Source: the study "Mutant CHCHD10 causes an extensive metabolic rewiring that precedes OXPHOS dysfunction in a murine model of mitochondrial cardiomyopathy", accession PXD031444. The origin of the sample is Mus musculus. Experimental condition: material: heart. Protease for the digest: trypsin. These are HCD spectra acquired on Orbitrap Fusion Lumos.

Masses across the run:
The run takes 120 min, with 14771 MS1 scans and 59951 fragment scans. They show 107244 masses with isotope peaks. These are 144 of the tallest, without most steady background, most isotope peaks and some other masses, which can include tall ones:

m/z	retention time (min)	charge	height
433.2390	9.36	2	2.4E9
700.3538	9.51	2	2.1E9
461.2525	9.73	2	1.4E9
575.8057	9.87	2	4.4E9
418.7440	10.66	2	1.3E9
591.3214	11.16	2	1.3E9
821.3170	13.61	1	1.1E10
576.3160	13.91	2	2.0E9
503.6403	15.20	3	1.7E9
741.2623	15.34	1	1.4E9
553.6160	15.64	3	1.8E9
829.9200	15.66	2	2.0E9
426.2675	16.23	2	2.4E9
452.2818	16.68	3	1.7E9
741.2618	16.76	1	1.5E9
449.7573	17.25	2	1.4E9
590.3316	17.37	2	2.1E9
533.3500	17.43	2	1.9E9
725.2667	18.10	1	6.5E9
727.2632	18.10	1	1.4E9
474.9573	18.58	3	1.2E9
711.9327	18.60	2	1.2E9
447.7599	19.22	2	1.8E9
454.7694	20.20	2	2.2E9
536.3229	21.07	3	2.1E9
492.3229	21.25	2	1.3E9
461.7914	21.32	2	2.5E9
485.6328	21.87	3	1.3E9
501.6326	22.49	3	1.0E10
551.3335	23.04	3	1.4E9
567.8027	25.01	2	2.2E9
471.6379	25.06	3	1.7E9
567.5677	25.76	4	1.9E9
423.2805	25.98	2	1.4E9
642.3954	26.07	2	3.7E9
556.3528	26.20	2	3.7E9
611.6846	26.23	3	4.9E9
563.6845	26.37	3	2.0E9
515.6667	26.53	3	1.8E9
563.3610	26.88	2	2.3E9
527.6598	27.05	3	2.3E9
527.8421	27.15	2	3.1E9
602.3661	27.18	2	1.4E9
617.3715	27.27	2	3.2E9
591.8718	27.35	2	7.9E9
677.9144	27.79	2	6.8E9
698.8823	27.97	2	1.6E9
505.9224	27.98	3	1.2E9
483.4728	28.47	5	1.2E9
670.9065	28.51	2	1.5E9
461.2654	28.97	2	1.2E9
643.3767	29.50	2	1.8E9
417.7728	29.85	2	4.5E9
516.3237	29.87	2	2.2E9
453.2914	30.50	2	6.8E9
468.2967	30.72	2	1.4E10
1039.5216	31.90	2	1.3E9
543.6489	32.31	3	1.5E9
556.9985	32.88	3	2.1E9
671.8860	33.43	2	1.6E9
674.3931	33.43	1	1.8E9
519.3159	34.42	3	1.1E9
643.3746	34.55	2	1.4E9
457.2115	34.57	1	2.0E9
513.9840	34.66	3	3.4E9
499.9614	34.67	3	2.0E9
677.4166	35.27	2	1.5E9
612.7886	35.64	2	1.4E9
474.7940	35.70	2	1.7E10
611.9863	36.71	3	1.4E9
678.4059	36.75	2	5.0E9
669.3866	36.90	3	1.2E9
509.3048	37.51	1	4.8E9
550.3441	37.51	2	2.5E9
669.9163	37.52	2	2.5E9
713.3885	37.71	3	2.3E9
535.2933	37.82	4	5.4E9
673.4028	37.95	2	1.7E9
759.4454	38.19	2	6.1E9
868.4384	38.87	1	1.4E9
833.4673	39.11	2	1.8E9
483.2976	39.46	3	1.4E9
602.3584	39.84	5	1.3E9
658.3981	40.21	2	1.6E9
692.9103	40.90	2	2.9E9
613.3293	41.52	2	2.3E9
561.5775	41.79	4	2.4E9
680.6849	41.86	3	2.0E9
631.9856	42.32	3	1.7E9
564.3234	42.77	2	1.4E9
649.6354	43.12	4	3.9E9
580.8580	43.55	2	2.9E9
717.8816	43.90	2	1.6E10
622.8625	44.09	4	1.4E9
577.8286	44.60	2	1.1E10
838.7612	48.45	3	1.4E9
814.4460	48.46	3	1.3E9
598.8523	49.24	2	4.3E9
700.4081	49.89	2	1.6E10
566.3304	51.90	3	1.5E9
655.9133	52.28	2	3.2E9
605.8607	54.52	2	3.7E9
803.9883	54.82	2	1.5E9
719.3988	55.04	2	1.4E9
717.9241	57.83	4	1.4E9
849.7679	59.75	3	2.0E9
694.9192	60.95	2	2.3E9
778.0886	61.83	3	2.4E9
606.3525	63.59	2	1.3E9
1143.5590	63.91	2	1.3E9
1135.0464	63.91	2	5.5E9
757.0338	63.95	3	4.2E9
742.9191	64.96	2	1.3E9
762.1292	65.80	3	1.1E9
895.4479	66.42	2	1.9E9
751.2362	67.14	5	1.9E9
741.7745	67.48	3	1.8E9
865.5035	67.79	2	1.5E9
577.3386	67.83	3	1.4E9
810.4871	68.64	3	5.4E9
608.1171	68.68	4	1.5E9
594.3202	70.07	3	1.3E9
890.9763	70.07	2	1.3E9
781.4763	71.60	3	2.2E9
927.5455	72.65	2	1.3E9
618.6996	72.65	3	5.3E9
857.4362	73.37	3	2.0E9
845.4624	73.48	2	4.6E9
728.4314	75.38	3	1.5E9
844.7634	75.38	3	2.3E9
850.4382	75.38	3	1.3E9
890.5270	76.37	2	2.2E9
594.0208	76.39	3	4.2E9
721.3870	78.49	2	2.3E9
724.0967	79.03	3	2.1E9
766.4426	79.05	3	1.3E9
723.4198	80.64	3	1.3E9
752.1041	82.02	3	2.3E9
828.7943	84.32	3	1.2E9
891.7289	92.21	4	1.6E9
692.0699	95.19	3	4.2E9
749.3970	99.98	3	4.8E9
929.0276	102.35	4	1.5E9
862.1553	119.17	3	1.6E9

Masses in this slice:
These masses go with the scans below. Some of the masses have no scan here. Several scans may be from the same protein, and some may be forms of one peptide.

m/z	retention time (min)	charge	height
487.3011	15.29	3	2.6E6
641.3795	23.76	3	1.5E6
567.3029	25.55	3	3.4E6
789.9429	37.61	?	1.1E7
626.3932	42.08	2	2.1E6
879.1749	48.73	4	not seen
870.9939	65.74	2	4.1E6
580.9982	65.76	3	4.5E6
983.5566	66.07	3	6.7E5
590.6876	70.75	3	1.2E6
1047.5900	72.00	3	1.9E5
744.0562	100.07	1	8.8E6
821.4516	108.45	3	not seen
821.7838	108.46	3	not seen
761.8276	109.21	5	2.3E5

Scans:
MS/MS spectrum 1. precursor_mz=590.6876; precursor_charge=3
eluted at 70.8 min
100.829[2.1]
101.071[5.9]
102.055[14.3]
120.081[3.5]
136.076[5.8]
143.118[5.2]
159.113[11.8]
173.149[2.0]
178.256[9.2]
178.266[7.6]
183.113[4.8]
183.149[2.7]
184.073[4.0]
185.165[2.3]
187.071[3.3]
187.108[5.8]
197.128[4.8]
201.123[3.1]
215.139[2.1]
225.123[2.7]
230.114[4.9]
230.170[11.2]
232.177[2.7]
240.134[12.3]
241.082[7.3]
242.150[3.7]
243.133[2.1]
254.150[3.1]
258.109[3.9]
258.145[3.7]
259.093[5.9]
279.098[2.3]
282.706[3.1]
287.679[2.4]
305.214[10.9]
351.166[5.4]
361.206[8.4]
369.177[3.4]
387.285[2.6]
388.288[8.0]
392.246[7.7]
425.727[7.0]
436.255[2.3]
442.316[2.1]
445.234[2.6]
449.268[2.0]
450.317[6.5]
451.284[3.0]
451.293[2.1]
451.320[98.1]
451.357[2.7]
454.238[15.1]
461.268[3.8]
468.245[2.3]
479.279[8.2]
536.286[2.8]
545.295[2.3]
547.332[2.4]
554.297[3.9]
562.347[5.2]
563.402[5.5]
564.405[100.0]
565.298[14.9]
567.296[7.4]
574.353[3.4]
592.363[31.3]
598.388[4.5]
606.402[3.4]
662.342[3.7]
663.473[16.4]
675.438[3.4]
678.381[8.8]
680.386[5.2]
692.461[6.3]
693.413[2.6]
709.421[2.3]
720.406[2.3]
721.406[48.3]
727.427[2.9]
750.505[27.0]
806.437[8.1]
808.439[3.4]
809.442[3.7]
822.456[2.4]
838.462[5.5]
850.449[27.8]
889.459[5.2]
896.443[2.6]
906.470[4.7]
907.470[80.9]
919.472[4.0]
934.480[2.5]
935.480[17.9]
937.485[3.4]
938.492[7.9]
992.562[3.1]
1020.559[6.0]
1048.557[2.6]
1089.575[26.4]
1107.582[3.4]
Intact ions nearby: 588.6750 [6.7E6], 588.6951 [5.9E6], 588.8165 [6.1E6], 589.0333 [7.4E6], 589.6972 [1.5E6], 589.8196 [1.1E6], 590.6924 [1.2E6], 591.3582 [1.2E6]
Call: [+304.2071]-SSLEEGISVLK[+304.2071]
Chance of being right: 99%
Source protein: 5-taurinomethyluridine-[tRNA] synthase subunit MTO1, mitochondrial (Mto1, Q923Z3)
Fragment ions: 451.320 y1+, 564.405 y2+, 282.706 y2++, 663.473 y3+, 750.505 y4+, 392.246 b1+, 479.279 b2+, 592.363 b3+, 721.406 b4+, 850.449 b5+, 907.470 b6+, 1020.559 b7+, 1107.582 b8+, 461.268 b2-H2O+, 574.353 b3-H2O+, 889.459 b6-H2O+, 1089.575 b8-H2O+, 451.284 a2+, 693.413 a4+, 822.456 a5+, 992.562 a7+, 159.113 internal SV-CO, 183.113 internal SL-H2O, 187.071 internal EG, 187.108 internal SV, 201.123 internal SL, 215.139 internal LE-CO, 225.123 internal LE-H2O, 240.134 internal GIS-H2O, 241.082 internal EE-H2O, 243.133 internal LE, 258.145 internal GIS, 259.093 internal EE, 102.055 immonium E, 305.214 whole tag

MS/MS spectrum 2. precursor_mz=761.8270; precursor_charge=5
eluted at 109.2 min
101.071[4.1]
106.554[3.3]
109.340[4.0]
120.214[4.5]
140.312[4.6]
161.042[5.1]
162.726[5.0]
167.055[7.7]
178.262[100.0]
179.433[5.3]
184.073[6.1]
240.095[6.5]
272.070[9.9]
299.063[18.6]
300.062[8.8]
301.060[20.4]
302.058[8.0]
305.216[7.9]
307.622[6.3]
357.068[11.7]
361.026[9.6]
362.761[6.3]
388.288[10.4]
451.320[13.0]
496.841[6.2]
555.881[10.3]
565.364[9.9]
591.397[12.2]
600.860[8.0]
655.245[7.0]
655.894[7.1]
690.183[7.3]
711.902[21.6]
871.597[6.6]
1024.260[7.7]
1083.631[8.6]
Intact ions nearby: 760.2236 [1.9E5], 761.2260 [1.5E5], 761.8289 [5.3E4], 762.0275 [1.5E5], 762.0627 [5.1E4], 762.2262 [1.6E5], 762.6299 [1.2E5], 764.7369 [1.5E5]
Call: no reliable match

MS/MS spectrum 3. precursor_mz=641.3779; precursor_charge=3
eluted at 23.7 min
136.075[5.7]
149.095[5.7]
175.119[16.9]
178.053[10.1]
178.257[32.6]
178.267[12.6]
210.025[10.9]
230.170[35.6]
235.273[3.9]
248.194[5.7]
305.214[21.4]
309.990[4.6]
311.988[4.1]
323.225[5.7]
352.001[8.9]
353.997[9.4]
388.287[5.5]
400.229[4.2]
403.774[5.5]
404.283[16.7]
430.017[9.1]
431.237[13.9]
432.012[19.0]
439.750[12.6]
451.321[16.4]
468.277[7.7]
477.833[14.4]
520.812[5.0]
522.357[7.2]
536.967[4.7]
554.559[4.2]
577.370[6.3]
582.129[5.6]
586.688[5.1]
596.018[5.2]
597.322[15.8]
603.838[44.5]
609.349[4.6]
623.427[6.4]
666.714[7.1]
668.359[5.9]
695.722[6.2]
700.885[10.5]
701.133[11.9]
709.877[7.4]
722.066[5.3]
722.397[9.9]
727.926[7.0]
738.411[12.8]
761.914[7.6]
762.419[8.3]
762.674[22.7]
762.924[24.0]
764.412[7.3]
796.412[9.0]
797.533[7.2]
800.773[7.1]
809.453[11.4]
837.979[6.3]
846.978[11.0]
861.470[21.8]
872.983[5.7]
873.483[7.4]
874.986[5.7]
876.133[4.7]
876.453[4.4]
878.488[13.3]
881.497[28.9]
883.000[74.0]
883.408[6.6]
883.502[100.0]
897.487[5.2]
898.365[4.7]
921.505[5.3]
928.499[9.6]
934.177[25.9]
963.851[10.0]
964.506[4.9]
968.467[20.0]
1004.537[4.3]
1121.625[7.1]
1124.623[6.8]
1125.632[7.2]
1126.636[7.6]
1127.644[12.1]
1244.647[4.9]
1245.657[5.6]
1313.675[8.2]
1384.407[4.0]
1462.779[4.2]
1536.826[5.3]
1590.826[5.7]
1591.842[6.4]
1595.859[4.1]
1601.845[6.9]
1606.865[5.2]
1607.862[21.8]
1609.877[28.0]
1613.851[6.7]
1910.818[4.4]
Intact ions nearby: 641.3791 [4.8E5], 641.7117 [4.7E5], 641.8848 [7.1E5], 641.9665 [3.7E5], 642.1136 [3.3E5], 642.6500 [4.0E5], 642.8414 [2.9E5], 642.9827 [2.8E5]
Call: [+304.2071]-YEAQGDK[+304.2071]AK[+304.2071]
Chance of being right: 90%
Source protein: Vacuolar protein sorting-associated protein 4B (Vps4b, P46467)
Fragment ions: 451.321 y1+, 522.357 y2+, 477.833 y3++, 727.926 y8++, 468.277 b1+, 597.322 b2+, 668.359 b3+, 796.412 b4+, 968.467 b6+, 700.885 b7++, 136.075 immonium Y, 305.214 whole tag

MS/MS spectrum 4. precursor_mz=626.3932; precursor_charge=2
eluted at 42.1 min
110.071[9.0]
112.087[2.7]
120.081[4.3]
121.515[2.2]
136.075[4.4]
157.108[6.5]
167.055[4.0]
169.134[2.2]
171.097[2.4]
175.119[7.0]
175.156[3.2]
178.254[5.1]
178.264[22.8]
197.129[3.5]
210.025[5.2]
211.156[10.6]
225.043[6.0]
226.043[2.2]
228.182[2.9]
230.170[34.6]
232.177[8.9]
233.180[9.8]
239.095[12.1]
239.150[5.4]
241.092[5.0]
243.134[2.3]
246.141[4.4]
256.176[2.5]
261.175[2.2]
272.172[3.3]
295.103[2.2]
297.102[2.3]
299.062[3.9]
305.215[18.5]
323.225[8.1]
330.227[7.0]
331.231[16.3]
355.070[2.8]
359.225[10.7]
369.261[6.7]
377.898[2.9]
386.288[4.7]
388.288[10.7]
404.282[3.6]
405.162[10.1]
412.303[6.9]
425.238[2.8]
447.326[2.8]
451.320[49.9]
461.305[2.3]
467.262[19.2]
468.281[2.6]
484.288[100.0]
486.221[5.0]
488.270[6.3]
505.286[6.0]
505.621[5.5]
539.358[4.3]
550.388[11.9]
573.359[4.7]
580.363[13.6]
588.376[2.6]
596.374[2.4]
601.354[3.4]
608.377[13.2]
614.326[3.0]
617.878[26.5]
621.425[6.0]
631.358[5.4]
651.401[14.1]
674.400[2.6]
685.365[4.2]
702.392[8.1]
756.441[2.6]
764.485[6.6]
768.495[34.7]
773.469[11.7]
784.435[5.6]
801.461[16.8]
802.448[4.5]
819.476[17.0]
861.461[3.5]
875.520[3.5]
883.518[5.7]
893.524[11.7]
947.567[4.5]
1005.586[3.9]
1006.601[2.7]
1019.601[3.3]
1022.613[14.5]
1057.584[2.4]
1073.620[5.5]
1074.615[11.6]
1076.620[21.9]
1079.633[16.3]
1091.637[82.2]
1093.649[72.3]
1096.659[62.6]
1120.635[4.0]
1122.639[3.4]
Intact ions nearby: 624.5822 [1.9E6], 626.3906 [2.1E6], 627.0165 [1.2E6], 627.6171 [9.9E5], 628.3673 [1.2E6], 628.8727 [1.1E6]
Call: RVIDFAVK[+304.2071]
Chance of being right: 99%
Source protein: Electron transfer flavoprotein subunit beta (Etfb, Q9DCW4)
Fragment ions: 451.320 y1+, 550.388 y2+, 621.425 y3+, 768.495 y4+, 883.518 y5+, 256.176 b2+, 369.261 b3+, 484.288 b4+, 631.358 b5+, 702.392 b6+, 801.461 b7+, 239.150 b2-NH3+, 467.262 b4-NH3+, 614.326 b5-NH3+, 685.365 b6-NH3+, 784.435 b7-NH3+, 228.182 a2+, 674.400 a6+, 773.469 a7+, 617.878 precursor-NH3++, 112.087 immonium R-NH3, 120.081 immonium F, 305.215 whole tag

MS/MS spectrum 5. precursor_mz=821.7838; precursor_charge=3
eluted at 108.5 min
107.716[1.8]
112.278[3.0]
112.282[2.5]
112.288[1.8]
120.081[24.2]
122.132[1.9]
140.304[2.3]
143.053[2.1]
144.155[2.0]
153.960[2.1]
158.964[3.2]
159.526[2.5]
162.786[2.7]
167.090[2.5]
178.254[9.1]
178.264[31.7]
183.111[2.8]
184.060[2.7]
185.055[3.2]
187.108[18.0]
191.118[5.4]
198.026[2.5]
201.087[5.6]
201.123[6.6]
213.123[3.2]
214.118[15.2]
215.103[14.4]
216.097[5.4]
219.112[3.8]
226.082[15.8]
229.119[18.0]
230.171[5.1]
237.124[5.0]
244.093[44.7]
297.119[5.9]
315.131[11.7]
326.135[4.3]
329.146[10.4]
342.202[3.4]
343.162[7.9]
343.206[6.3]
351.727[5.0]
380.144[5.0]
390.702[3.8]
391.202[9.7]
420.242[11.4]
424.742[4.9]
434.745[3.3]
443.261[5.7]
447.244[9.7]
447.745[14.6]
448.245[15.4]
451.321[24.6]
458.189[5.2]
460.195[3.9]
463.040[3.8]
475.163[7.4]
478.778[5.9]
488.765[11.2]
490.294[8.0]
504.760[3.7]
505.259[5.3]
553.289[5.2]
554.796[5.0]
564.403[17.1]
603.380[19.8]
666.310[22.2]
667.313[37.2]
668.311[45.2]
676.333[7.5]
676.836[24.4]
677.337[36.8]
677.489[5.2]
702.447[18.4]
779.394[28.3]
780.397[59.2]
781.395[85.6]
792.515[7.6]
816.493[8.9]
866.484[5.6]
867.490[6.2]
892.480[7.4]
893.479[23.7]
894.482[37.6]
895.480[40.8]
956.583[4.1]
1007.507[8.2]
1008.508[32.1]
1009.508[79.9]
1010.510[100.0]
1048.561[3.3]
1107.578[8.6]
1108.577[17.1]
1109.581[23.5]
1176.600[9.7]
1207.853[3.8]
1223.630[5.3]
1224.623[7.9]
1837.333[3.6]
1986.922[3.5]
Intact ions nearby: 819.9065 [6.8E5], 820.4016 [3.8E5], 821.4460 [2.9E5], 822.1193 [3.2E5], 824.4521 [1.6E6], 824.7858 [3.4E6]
Call: [+304.2071]-NAIVNC[+57.0215]AEMVTYDIIK[+304.2071] with an M+1 precursor
Chance of being right: 90%
Source protein: Putative mitochondrial transporter UCP3 (Ucp3, P56501)
Fragment ions: 451.321 y1+, 564.403 y2+, 677.489 y3+, 792.515 y4+, 490.294 b2+, 603.380 b3+, 702.447 b4+, 816.493 b5+, 1176.600 b8+

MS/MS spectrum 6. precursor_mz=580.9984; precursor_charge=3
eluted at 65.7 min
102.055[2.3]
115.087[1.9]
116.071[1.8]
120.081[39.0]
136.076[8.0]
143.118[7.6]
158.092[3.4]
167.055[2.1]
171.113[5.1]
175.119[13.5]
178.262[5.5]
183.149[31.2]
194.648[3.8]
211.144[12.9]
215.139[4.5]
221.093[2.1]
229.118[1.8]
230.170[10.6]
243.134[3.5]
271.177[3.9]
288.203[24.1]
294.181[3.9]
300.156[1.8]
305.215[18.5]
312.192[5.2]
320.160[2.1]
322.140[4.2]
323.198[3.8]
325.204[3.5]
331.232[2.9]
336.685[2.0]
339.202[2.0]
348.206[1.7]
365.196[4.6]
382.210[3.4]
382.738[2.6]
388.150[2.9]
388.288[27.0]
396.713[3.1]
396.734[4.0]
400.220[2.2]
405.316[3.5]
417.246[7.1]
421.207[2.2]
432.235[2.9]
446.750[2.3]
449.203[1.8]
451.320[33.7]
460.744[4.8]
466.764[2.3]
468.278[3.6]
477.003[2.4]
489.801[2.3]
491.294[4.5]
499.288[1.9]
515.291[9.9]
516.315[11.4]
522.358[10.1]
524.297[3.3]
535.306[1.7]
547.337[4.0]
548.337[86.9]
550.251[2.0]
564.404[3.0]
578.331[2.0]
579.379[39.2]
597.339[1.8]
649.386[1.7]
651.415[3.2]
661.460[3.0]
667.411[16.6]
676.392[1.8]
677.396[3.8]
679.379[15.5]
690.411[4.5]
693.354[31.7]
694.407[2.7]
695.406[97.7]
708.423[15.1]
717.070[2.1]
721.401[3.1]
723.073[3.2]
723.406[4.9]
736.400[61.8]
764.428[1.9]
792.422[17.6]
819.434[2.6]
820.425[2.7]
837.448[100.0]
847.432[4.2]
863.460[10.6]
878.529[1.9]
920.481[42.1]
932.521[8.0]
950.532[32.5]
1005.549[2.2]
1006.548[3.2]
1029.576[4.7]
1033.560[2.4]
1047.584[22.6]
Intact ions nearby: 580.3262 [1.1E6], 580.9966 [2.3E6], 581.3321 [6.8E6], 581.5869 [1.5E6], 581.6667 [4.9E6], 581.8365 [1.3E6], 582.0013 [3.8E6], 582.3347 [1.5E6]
Call: [+304.2071]-WSDVAGLEGAK[+304.2071]
Chance of being right: 99%
Source protein: Vacuolar protein sorting-associated protein 4B (Vps4b, P46467)
Fragment ions: 451.320 y1+, 522.358 y2+, 579.379 y3+, 708.423 y4+, 878.529 y6+, 491.294 b1+, 578.331 b2+, 693.354 b3+, 792.422 b4+, 863.460 b5+, 920.481 b6+, 1033.560 b7+, 690.411 y4-H2O+, 764.428 a4+, 300.156 internal GLE, 102.055 immonium E, 305.215 whole tag

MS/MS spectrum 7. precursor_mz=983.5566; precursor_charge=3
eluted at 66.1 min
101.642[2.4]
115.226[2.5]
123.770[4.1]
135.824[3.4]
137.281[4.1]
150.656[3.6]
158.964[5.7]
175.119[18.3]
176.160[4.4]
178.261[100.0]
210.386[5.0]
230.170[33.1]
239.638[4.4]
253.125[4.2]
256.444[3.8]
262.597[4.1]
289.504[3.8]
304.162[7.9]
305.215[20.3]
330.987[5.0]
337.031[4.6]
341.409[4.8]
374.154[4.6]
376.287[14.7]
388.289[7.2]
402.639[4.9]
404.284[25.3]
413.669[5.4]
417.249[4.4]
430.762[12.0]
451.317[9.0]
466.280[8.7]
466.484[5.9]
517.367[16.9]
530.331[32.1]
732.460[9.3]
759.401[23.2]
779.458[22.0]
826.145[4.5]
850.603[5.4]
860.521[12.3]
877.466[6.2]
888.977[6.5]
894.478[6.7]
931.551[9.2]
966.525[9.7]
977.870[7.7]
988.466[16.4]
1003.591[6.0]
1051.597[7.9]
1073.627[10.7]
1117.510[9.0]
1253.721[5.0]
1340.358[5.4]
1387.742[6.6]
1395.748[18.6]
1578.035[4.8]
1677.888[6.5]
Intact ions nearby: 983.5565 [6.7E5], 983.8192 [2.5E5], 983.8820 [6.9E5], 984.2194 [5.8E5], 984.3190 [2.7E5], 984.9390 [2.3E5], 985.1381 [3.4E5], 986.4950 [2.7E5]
Call: [+304.2071]-VLSQQAAAVVK[+304.2071]QEGGDNDLIER
Chance of being right: 90%
Source protein: Adenylosuccinate lyase (Adsl, P54822)
Fragment ions: 175.119 y1+, 304.162 y2+, 417.249 y3+, 530.331 y4+, 759.401 y6+, 988.466 y9+, 1117.510 y10+, 1677.888 y12+, 888.977 y13++, 404.284 b1+, 517.367 b2+, 732.460 b4+, 860.521 b5+, 931.551 b6+, 1073.627 b8+, 376.287 a1+, 977.870 precursor-NH3+++, 305.215 whole tag

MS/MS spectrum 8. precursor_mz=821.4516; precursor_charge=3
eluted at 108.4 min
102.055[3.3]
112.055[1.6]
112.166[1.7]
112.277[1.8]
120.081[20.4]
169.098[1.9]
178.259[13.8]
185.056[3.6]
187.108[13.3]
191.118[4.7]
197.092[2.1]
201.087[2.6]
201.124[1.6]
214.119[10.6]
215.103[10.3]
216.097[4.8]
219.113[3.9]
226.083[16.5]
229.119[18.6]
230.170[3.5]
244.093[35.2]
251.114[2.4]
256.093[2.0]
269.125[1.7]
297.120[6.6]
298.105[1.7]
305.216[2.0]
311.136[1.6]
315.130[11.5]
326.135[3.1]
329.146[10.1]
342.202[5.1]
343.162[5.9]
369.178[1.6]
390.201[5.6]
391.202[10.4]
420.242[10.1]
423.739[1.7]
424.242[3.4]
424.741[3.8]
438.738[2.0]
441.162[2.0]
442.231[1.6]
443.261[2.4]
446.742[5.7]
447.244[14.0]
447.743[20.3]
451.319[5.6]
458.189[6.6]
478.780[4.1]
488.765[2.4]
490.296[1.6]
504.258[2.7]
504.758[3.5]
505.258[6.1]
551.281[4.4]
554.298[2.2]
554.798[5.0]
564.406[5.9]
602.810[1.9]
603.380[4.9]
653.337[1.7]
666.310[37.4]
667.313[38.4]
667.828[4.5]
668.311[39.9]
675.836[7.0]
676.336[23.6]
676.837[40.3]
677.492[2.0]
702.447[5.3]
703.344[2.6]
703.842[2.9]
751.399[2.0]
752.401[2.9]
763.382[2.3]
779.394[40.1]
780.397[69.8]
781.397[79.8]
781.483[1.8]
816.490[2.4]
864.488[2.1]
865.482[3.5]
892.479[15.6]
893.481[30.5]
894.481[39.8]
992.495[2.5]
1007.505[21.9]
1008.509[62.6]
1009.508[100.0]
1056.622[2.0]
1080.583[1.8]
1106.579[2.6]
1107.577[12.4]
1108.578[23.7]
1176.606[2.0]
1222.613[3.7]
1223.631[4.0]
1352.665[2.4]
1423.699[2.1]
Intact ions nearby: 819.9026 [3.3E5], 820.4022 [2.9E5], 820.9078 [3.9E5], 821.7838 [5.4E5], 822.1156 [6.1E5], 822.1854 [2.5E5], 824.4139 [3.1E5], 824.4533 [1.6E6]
Call: [+304.2071]-NAIVNC[+57.0215]AEMVTYDIIK[+304.2071]
Chance of being right: 90%
Source protein: Putative mitochondrial transporter UCP3 (Ucp3, P56501)
Fragment ions: 451.319 y1+, 564.406 y2+, 677.492 y3+, 1056.622 y6+, 490.296 b2+, 603.380 b3+, 702.447 b4+, 816.490 b5+, 1176.606 b8+, 102.055 immonium E, 305.216 whole tag

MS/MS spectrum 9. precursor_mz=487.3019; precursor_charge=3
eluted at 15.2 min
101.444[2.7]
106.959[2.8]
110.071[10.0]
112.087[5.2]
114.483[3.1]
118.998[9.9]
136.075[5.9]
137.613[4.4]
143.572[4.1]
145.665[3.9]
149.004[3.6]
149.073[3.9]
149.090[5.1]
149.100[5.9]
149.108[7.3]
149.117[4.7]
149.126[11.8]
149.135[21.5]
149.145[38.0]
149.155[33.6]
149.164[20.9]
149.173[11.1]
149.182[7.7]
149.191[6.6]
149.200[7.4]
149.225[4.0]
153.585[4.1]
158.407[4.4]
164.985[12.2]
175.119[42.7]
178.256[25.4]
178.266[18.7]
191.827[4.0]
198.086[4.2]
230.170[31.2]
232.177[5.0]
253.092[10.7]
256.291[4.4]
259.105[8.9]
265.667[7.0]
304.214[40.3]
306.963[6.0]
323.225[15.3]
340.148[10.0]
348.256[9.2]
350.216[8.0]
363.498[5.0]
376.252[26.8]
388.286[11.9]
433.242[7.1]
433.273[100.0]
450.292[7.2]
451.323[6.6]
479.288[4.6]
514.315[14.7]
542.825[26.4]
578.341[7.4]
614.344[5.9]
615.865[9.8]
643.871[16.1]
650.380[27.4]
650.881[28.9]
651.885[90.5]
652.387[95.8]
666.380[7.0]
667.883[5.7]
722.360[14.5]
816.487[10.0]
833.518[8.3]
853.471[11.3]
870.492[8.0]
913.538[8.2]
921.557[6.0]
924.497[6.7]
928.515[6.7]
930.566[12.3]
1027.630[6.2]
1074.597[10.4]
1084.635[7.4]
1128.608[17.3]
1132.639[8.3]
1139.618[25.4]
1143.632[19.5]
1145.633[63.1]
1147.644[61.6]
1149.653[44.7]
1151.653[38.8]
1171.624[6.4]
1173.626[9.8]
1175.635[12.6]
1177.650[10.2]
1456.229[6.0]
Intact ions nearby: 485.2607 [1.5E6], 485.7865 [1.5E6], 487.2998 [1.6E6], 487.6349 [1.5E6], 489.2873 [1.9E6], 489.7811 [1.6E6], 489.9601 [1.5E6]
Call: [+304.2071]-AGPPPEK[+304.2071]R
Chance of being right: 99%
Source protein: Heterogeneous nuclear ribonucleoprotein U-like protein 1 (Hnrnpul1, Q8VDM6)
Fragment ions: 175.119 y1+, 304.214 y2++, 833.518 y4+, 930.566 y5+, 1027.630 y6+, 514.315 y6++, 1084.635 y7+, 542.825 y7++, 376.252 b1+, 433.273 b2+, 853.471 b6+, 816.487 y4-NH3+, 913.538 y5-NH3+, 348.256 a1+, 112.087 immonium R-NH3

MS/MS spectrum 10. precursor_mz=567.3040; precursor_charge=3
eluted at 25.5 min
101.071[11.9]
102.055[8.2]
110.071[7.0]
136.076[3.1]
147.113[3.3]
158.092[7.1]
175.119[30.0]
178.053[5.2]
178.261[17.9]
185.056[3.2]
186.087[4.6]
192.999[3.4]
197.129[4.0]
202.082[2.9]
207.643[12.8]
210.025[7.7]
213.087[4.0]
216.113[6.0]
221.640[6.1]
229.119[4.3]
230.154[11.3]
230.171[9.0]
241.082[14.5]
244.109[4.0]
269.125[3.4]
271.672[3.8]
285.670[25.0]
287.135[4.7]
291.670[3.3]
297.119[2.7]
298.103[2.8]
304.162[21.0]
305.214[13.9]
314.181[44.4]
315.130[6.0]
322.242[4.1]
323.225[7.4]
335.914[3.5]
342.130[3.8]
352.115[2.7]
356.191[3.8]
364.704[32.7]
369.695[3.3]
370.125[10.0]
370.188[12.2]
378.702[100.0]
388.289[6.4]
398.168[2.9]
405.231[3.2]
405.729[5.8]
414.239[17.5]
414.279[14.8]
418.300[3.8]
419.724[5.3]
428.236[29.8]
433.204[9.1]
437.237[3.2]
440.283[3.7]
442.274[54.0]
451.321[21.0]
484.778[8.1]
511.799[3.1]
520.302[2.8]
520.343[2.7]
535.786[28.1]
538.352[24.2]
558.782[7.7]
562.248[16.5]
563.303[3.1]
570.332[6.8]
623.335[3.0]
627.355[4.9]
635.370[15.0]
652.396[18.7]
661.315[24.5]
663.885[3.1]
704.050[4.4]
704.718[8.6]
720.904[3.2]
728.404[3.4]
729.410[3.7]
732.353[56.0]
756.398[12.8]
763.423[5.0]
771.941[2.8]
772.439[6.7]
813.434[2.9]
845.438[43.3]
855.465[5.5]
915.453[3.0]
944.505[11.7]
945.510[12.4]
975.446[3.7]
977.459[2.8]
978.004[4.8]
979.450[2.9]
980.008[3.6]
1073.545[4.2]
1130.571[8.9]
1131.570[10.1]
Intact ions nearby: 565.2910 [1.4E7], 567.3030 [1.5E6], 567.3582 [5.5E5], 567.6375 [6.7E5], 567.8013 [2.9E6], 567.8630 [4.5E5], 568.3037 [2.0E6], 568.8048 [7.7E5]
Call: [+304.2071]-HQGEVLAVEEER
Chance of being right: 99%
Source protein: Pleckstrin homology-like domain family B member 1 (Phldb1, Q6PDH0)
Fragment ions: 175.119 y1+, 304.162 y2+, 433.204 y3+, 562.248 y4+, 661.315 y5+, 732.353 y6+, 845.438 y7+, 944.505 y8+, 1073.545 y9+, 1130.571 y10+, 442.274 b1+, 221.640 b1++, 570.332 b2+, 285.670 b2++, 627.355 b3+, 314.181 b3++, 756.398 b4+, 378.702 b4++, 855.465 b5+, 428.236 b5++, 484.778 b6++, 520.302 b7++, 158.092 y1-NH3+, 287.135 y2-NH3+, 369.695 b4-H2O++, 370.188 b4-NH3++, 419.724 b5-NH3++, 414.279 a1+, 728.404 a4+, 186.087 internal QG, 229.119 internal EV, 297.119 internal QGE-H2O, 315.130 internal QGE, 101.071 immonium Q, 102.055 immonium E, 110.071 immonium H, 305.214 whole tag, 945.510 y8+ M+1, 1131.570 y10+ M+1

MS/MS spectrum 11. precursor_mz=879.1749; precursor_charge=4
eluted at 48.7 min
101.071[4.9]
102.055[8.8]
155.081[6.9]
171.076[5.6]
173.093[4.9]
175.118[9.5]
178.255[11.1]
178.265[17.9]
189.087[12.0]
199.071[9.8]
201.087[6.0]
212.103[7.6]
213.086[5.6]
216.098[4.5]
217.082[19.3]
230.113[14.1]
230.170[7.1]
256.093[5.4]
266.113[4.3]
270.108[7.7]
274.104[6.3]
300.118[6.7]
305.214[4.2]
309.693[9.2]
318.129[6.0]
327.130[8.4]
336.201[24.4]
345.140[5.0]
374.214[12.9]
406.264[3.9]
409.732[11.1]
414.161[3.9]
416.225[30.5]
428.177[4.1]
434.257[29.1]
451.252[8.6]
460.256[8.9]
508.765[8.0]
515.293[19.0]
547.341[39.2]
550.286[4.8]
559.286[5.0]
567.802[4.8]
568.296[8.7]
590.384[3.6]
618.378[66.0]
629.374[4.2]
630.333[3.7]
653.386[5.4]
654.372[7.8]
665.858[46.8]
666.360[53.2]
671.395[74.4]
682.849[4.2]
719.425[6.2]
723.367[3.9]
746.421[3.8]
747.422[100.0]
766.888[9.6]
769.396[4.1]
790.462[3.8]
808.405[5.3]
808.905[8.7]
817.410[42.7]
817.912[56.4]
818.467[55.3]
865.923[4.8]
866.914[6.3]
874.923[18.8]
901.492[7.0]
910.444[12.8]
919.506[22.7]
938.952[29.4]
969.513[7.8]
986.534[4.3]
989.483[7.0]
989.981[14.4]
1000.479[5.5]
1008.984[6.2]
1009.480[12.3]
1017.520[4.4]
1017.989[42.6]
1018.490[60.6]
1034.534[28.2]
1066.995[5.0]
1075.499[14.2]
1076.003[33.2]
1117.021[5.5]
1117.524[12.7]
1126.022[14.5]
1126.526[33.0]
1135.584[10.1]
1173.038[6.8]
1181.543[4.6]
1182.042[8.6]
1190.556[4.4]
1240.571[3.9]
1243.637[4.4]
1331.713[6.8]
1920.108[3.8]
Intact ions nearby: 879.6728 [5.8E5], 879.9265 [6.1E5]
Call: [+304.2071]-ELAEATDTQTDGTGADTSDASSVSLDVRPGSR
Chance of being right: 99%
Source protein: Testis-expressed protein 264 homolog (Tex264, E9Q137)
Fragment ions: 175.118 y1+, 416.225 y4+, 671.395 y6+, 336.201 y6++, 986.534 y9+, 630.333 y12++, 665.858 y13++, 723.367 y14++, 766.888 y15++, 817.410 y16++, 874.923 y17++, 910.444 y18++, 938.952 y19++, 989.483 y20++, 1017.989 y21++, 1075.499 y22++, 1126.022 y23++, 1240.571 y25++, 434.257 b1+, 547.341 b2+, 618.378 b3+, 747.422 b4+, 919.506 b6+, 1034.534 b7+, 1135.584 b8+, 653.386 y6-H2O+, 654.372 y6-NH3+, 769.396 y7-NH3+, 969.513 y9-NH3+, 808.405 y16-H2O++, 808.905 y16-NH3++, 865.923 y17-H2O++, 1008.984 y21-H2O++, 1009.480 y21-NH3++, 1066.995 y22-NH3++, 1117.021 y23-H2O++, 1181.543 y24-NH3++, 901.492 b6-H2O+, 406.264 a1+, 590.384 a3+, 719.425 a4+, 155.081 internal PG, 171.076 internal TS-H2O, 173.093 internal AT, 189.087 internal TS, 199.071 internal TD-H2O, 201.087 internal AE, 212.103 internal TQ-H2O, 216.098 internal GTG, 217.082 internal TD, 230.113 internal TQ, 256.093 internal TDG-H2O, 274.104 internal TDG, 300.118 internal TDT-H2O, 318.129 internal TDT, 327.130 internal DTQ-H2O, 345.140 internal DTQ, 101.071 immonium Q, 102.055 immonium E, 305.214 whole tag, 666.360 y13++ M+1, 817.912 y16++ M+1, 989.981 y20++ M+1, 1018.490 y21++ M+1, 1076.003 y22++ M+1, 1117.524 y23-H2O++ M+1, 1126.526 y23++ M+1, 1182.042 y24-NH3++ M+1

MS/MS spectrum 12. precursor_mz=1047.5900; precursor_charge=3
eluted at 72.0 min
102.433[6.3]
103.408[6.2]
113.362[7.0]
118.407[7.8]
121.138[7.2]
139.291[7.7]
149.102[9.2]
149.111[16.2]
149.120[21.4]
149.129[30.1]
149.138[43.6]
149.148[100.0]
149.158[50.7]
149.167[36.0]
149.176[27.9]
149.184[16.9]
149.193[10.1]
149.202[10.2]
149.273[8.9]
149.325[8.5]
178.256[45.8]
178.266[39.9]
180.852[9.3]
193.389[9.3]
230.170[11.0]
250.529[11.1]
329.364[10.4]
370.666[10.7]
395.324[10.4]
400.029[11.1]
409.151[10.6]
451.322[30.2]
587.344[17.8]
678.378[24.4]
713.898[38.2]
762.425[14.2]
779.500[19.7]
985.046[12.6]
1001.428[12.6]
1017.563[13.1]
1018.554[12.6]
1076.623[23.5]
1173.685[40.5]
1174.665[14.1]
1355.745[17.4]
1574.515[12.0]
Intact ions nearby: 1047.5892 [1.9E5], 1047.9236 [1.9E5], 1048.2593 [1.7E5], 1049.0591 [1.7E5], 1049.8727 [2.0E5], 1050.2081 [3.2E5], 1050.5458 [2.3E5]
Call: [+304.2071]-TEMK[+304.2071]QEAPPSFLPPEASQLK[+304.2071]
Chance of being right: 90%
Source protein: Heterogeneous nuclear ribonucleoprotein U-like protein 1 (Hnrnpul1, Q8VDM6)
Fragment ions: 451.322 y1+, 779.500 y4+, 1076.623 y7+, 1173.685 y8+, 587.344 y8++, 1355.745 b6+, 678.378 b6++, 713.898 b7++, 762.425 b8++

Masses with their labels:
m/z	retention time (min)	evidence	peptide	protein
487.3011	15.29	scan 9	[+304.2071]-AGPPPEK[+304.2071]R	Hnrnpul1
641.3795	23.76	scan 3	[+304.2071]-YEAQGDK[+304.2071]AK[+304.2071]	Vps4b
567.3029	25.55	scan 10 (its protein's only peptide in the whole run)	[+304.2071]-HQGEVLAVEEER	Phldb1 (rests on one peptide)
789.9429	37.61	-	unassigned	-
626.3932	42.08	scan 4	RVIDFAVK[+304.2071]	Etfb
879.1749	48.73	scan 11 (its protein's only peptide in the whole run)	[+304.2071]-ELAEATDTQTDGTGADTSDASSVSLDVRPGSR	Tex264 (rests on one peptide)
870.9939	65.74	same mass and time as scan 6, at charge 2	[+304.2071]-WSDVAGLEGAK[+304.2071]	Vps4b
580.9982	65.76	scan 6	[+304.2071]-WSDVAGLEGAK[+304.2071]	Vps4b
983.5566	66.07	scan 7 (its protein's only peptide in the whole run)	[+304.2071]-VLSQQAAAVVK[+304.2071]QEGGDNDLIER	Adsl (rests on one peptide)
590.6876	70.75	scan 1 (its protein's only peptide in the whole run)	[+304.2071]-SSLEEGISVLK[+304.2071]	Mto1 (rests on one peptide)
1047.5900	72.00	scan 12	[+304.2071]-TEMK[+304.2071]QEAPPSFLPPEASQLK[+304.2071]	Hnrnpul1
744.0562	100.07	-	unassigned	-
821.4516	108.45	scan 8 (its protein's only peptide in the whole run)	[+304.2071]-NAIVNC[+57.0215]AEMVTYDIIK[+304.2071]	Ucp3 (rests on one peptide)
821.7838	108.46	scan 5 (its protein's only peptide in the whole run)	[+304.2071]-NAIVNC[+57.0215]AEMVTYDIIK[+304.2071] with an M+1 precursor	Ucp3 (rests on one peptide)
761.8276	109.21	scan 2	unassigned	-

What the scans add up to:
- Scans 3 and 6: 2 peptides of Vacuolar protein sorting-associated protein 4B (Vps4b, P46467). These scans cover residues 47-55 and 133-143 of its 444 residues.
- Scans 9 and 12: 2 peptides of Heterogeneous nuclear ribonucleoprotein U-like protein 1 (Hnrnpul1, Q8VDM6). These scans cover residues 144-163 and 602-609 of its 859 residues.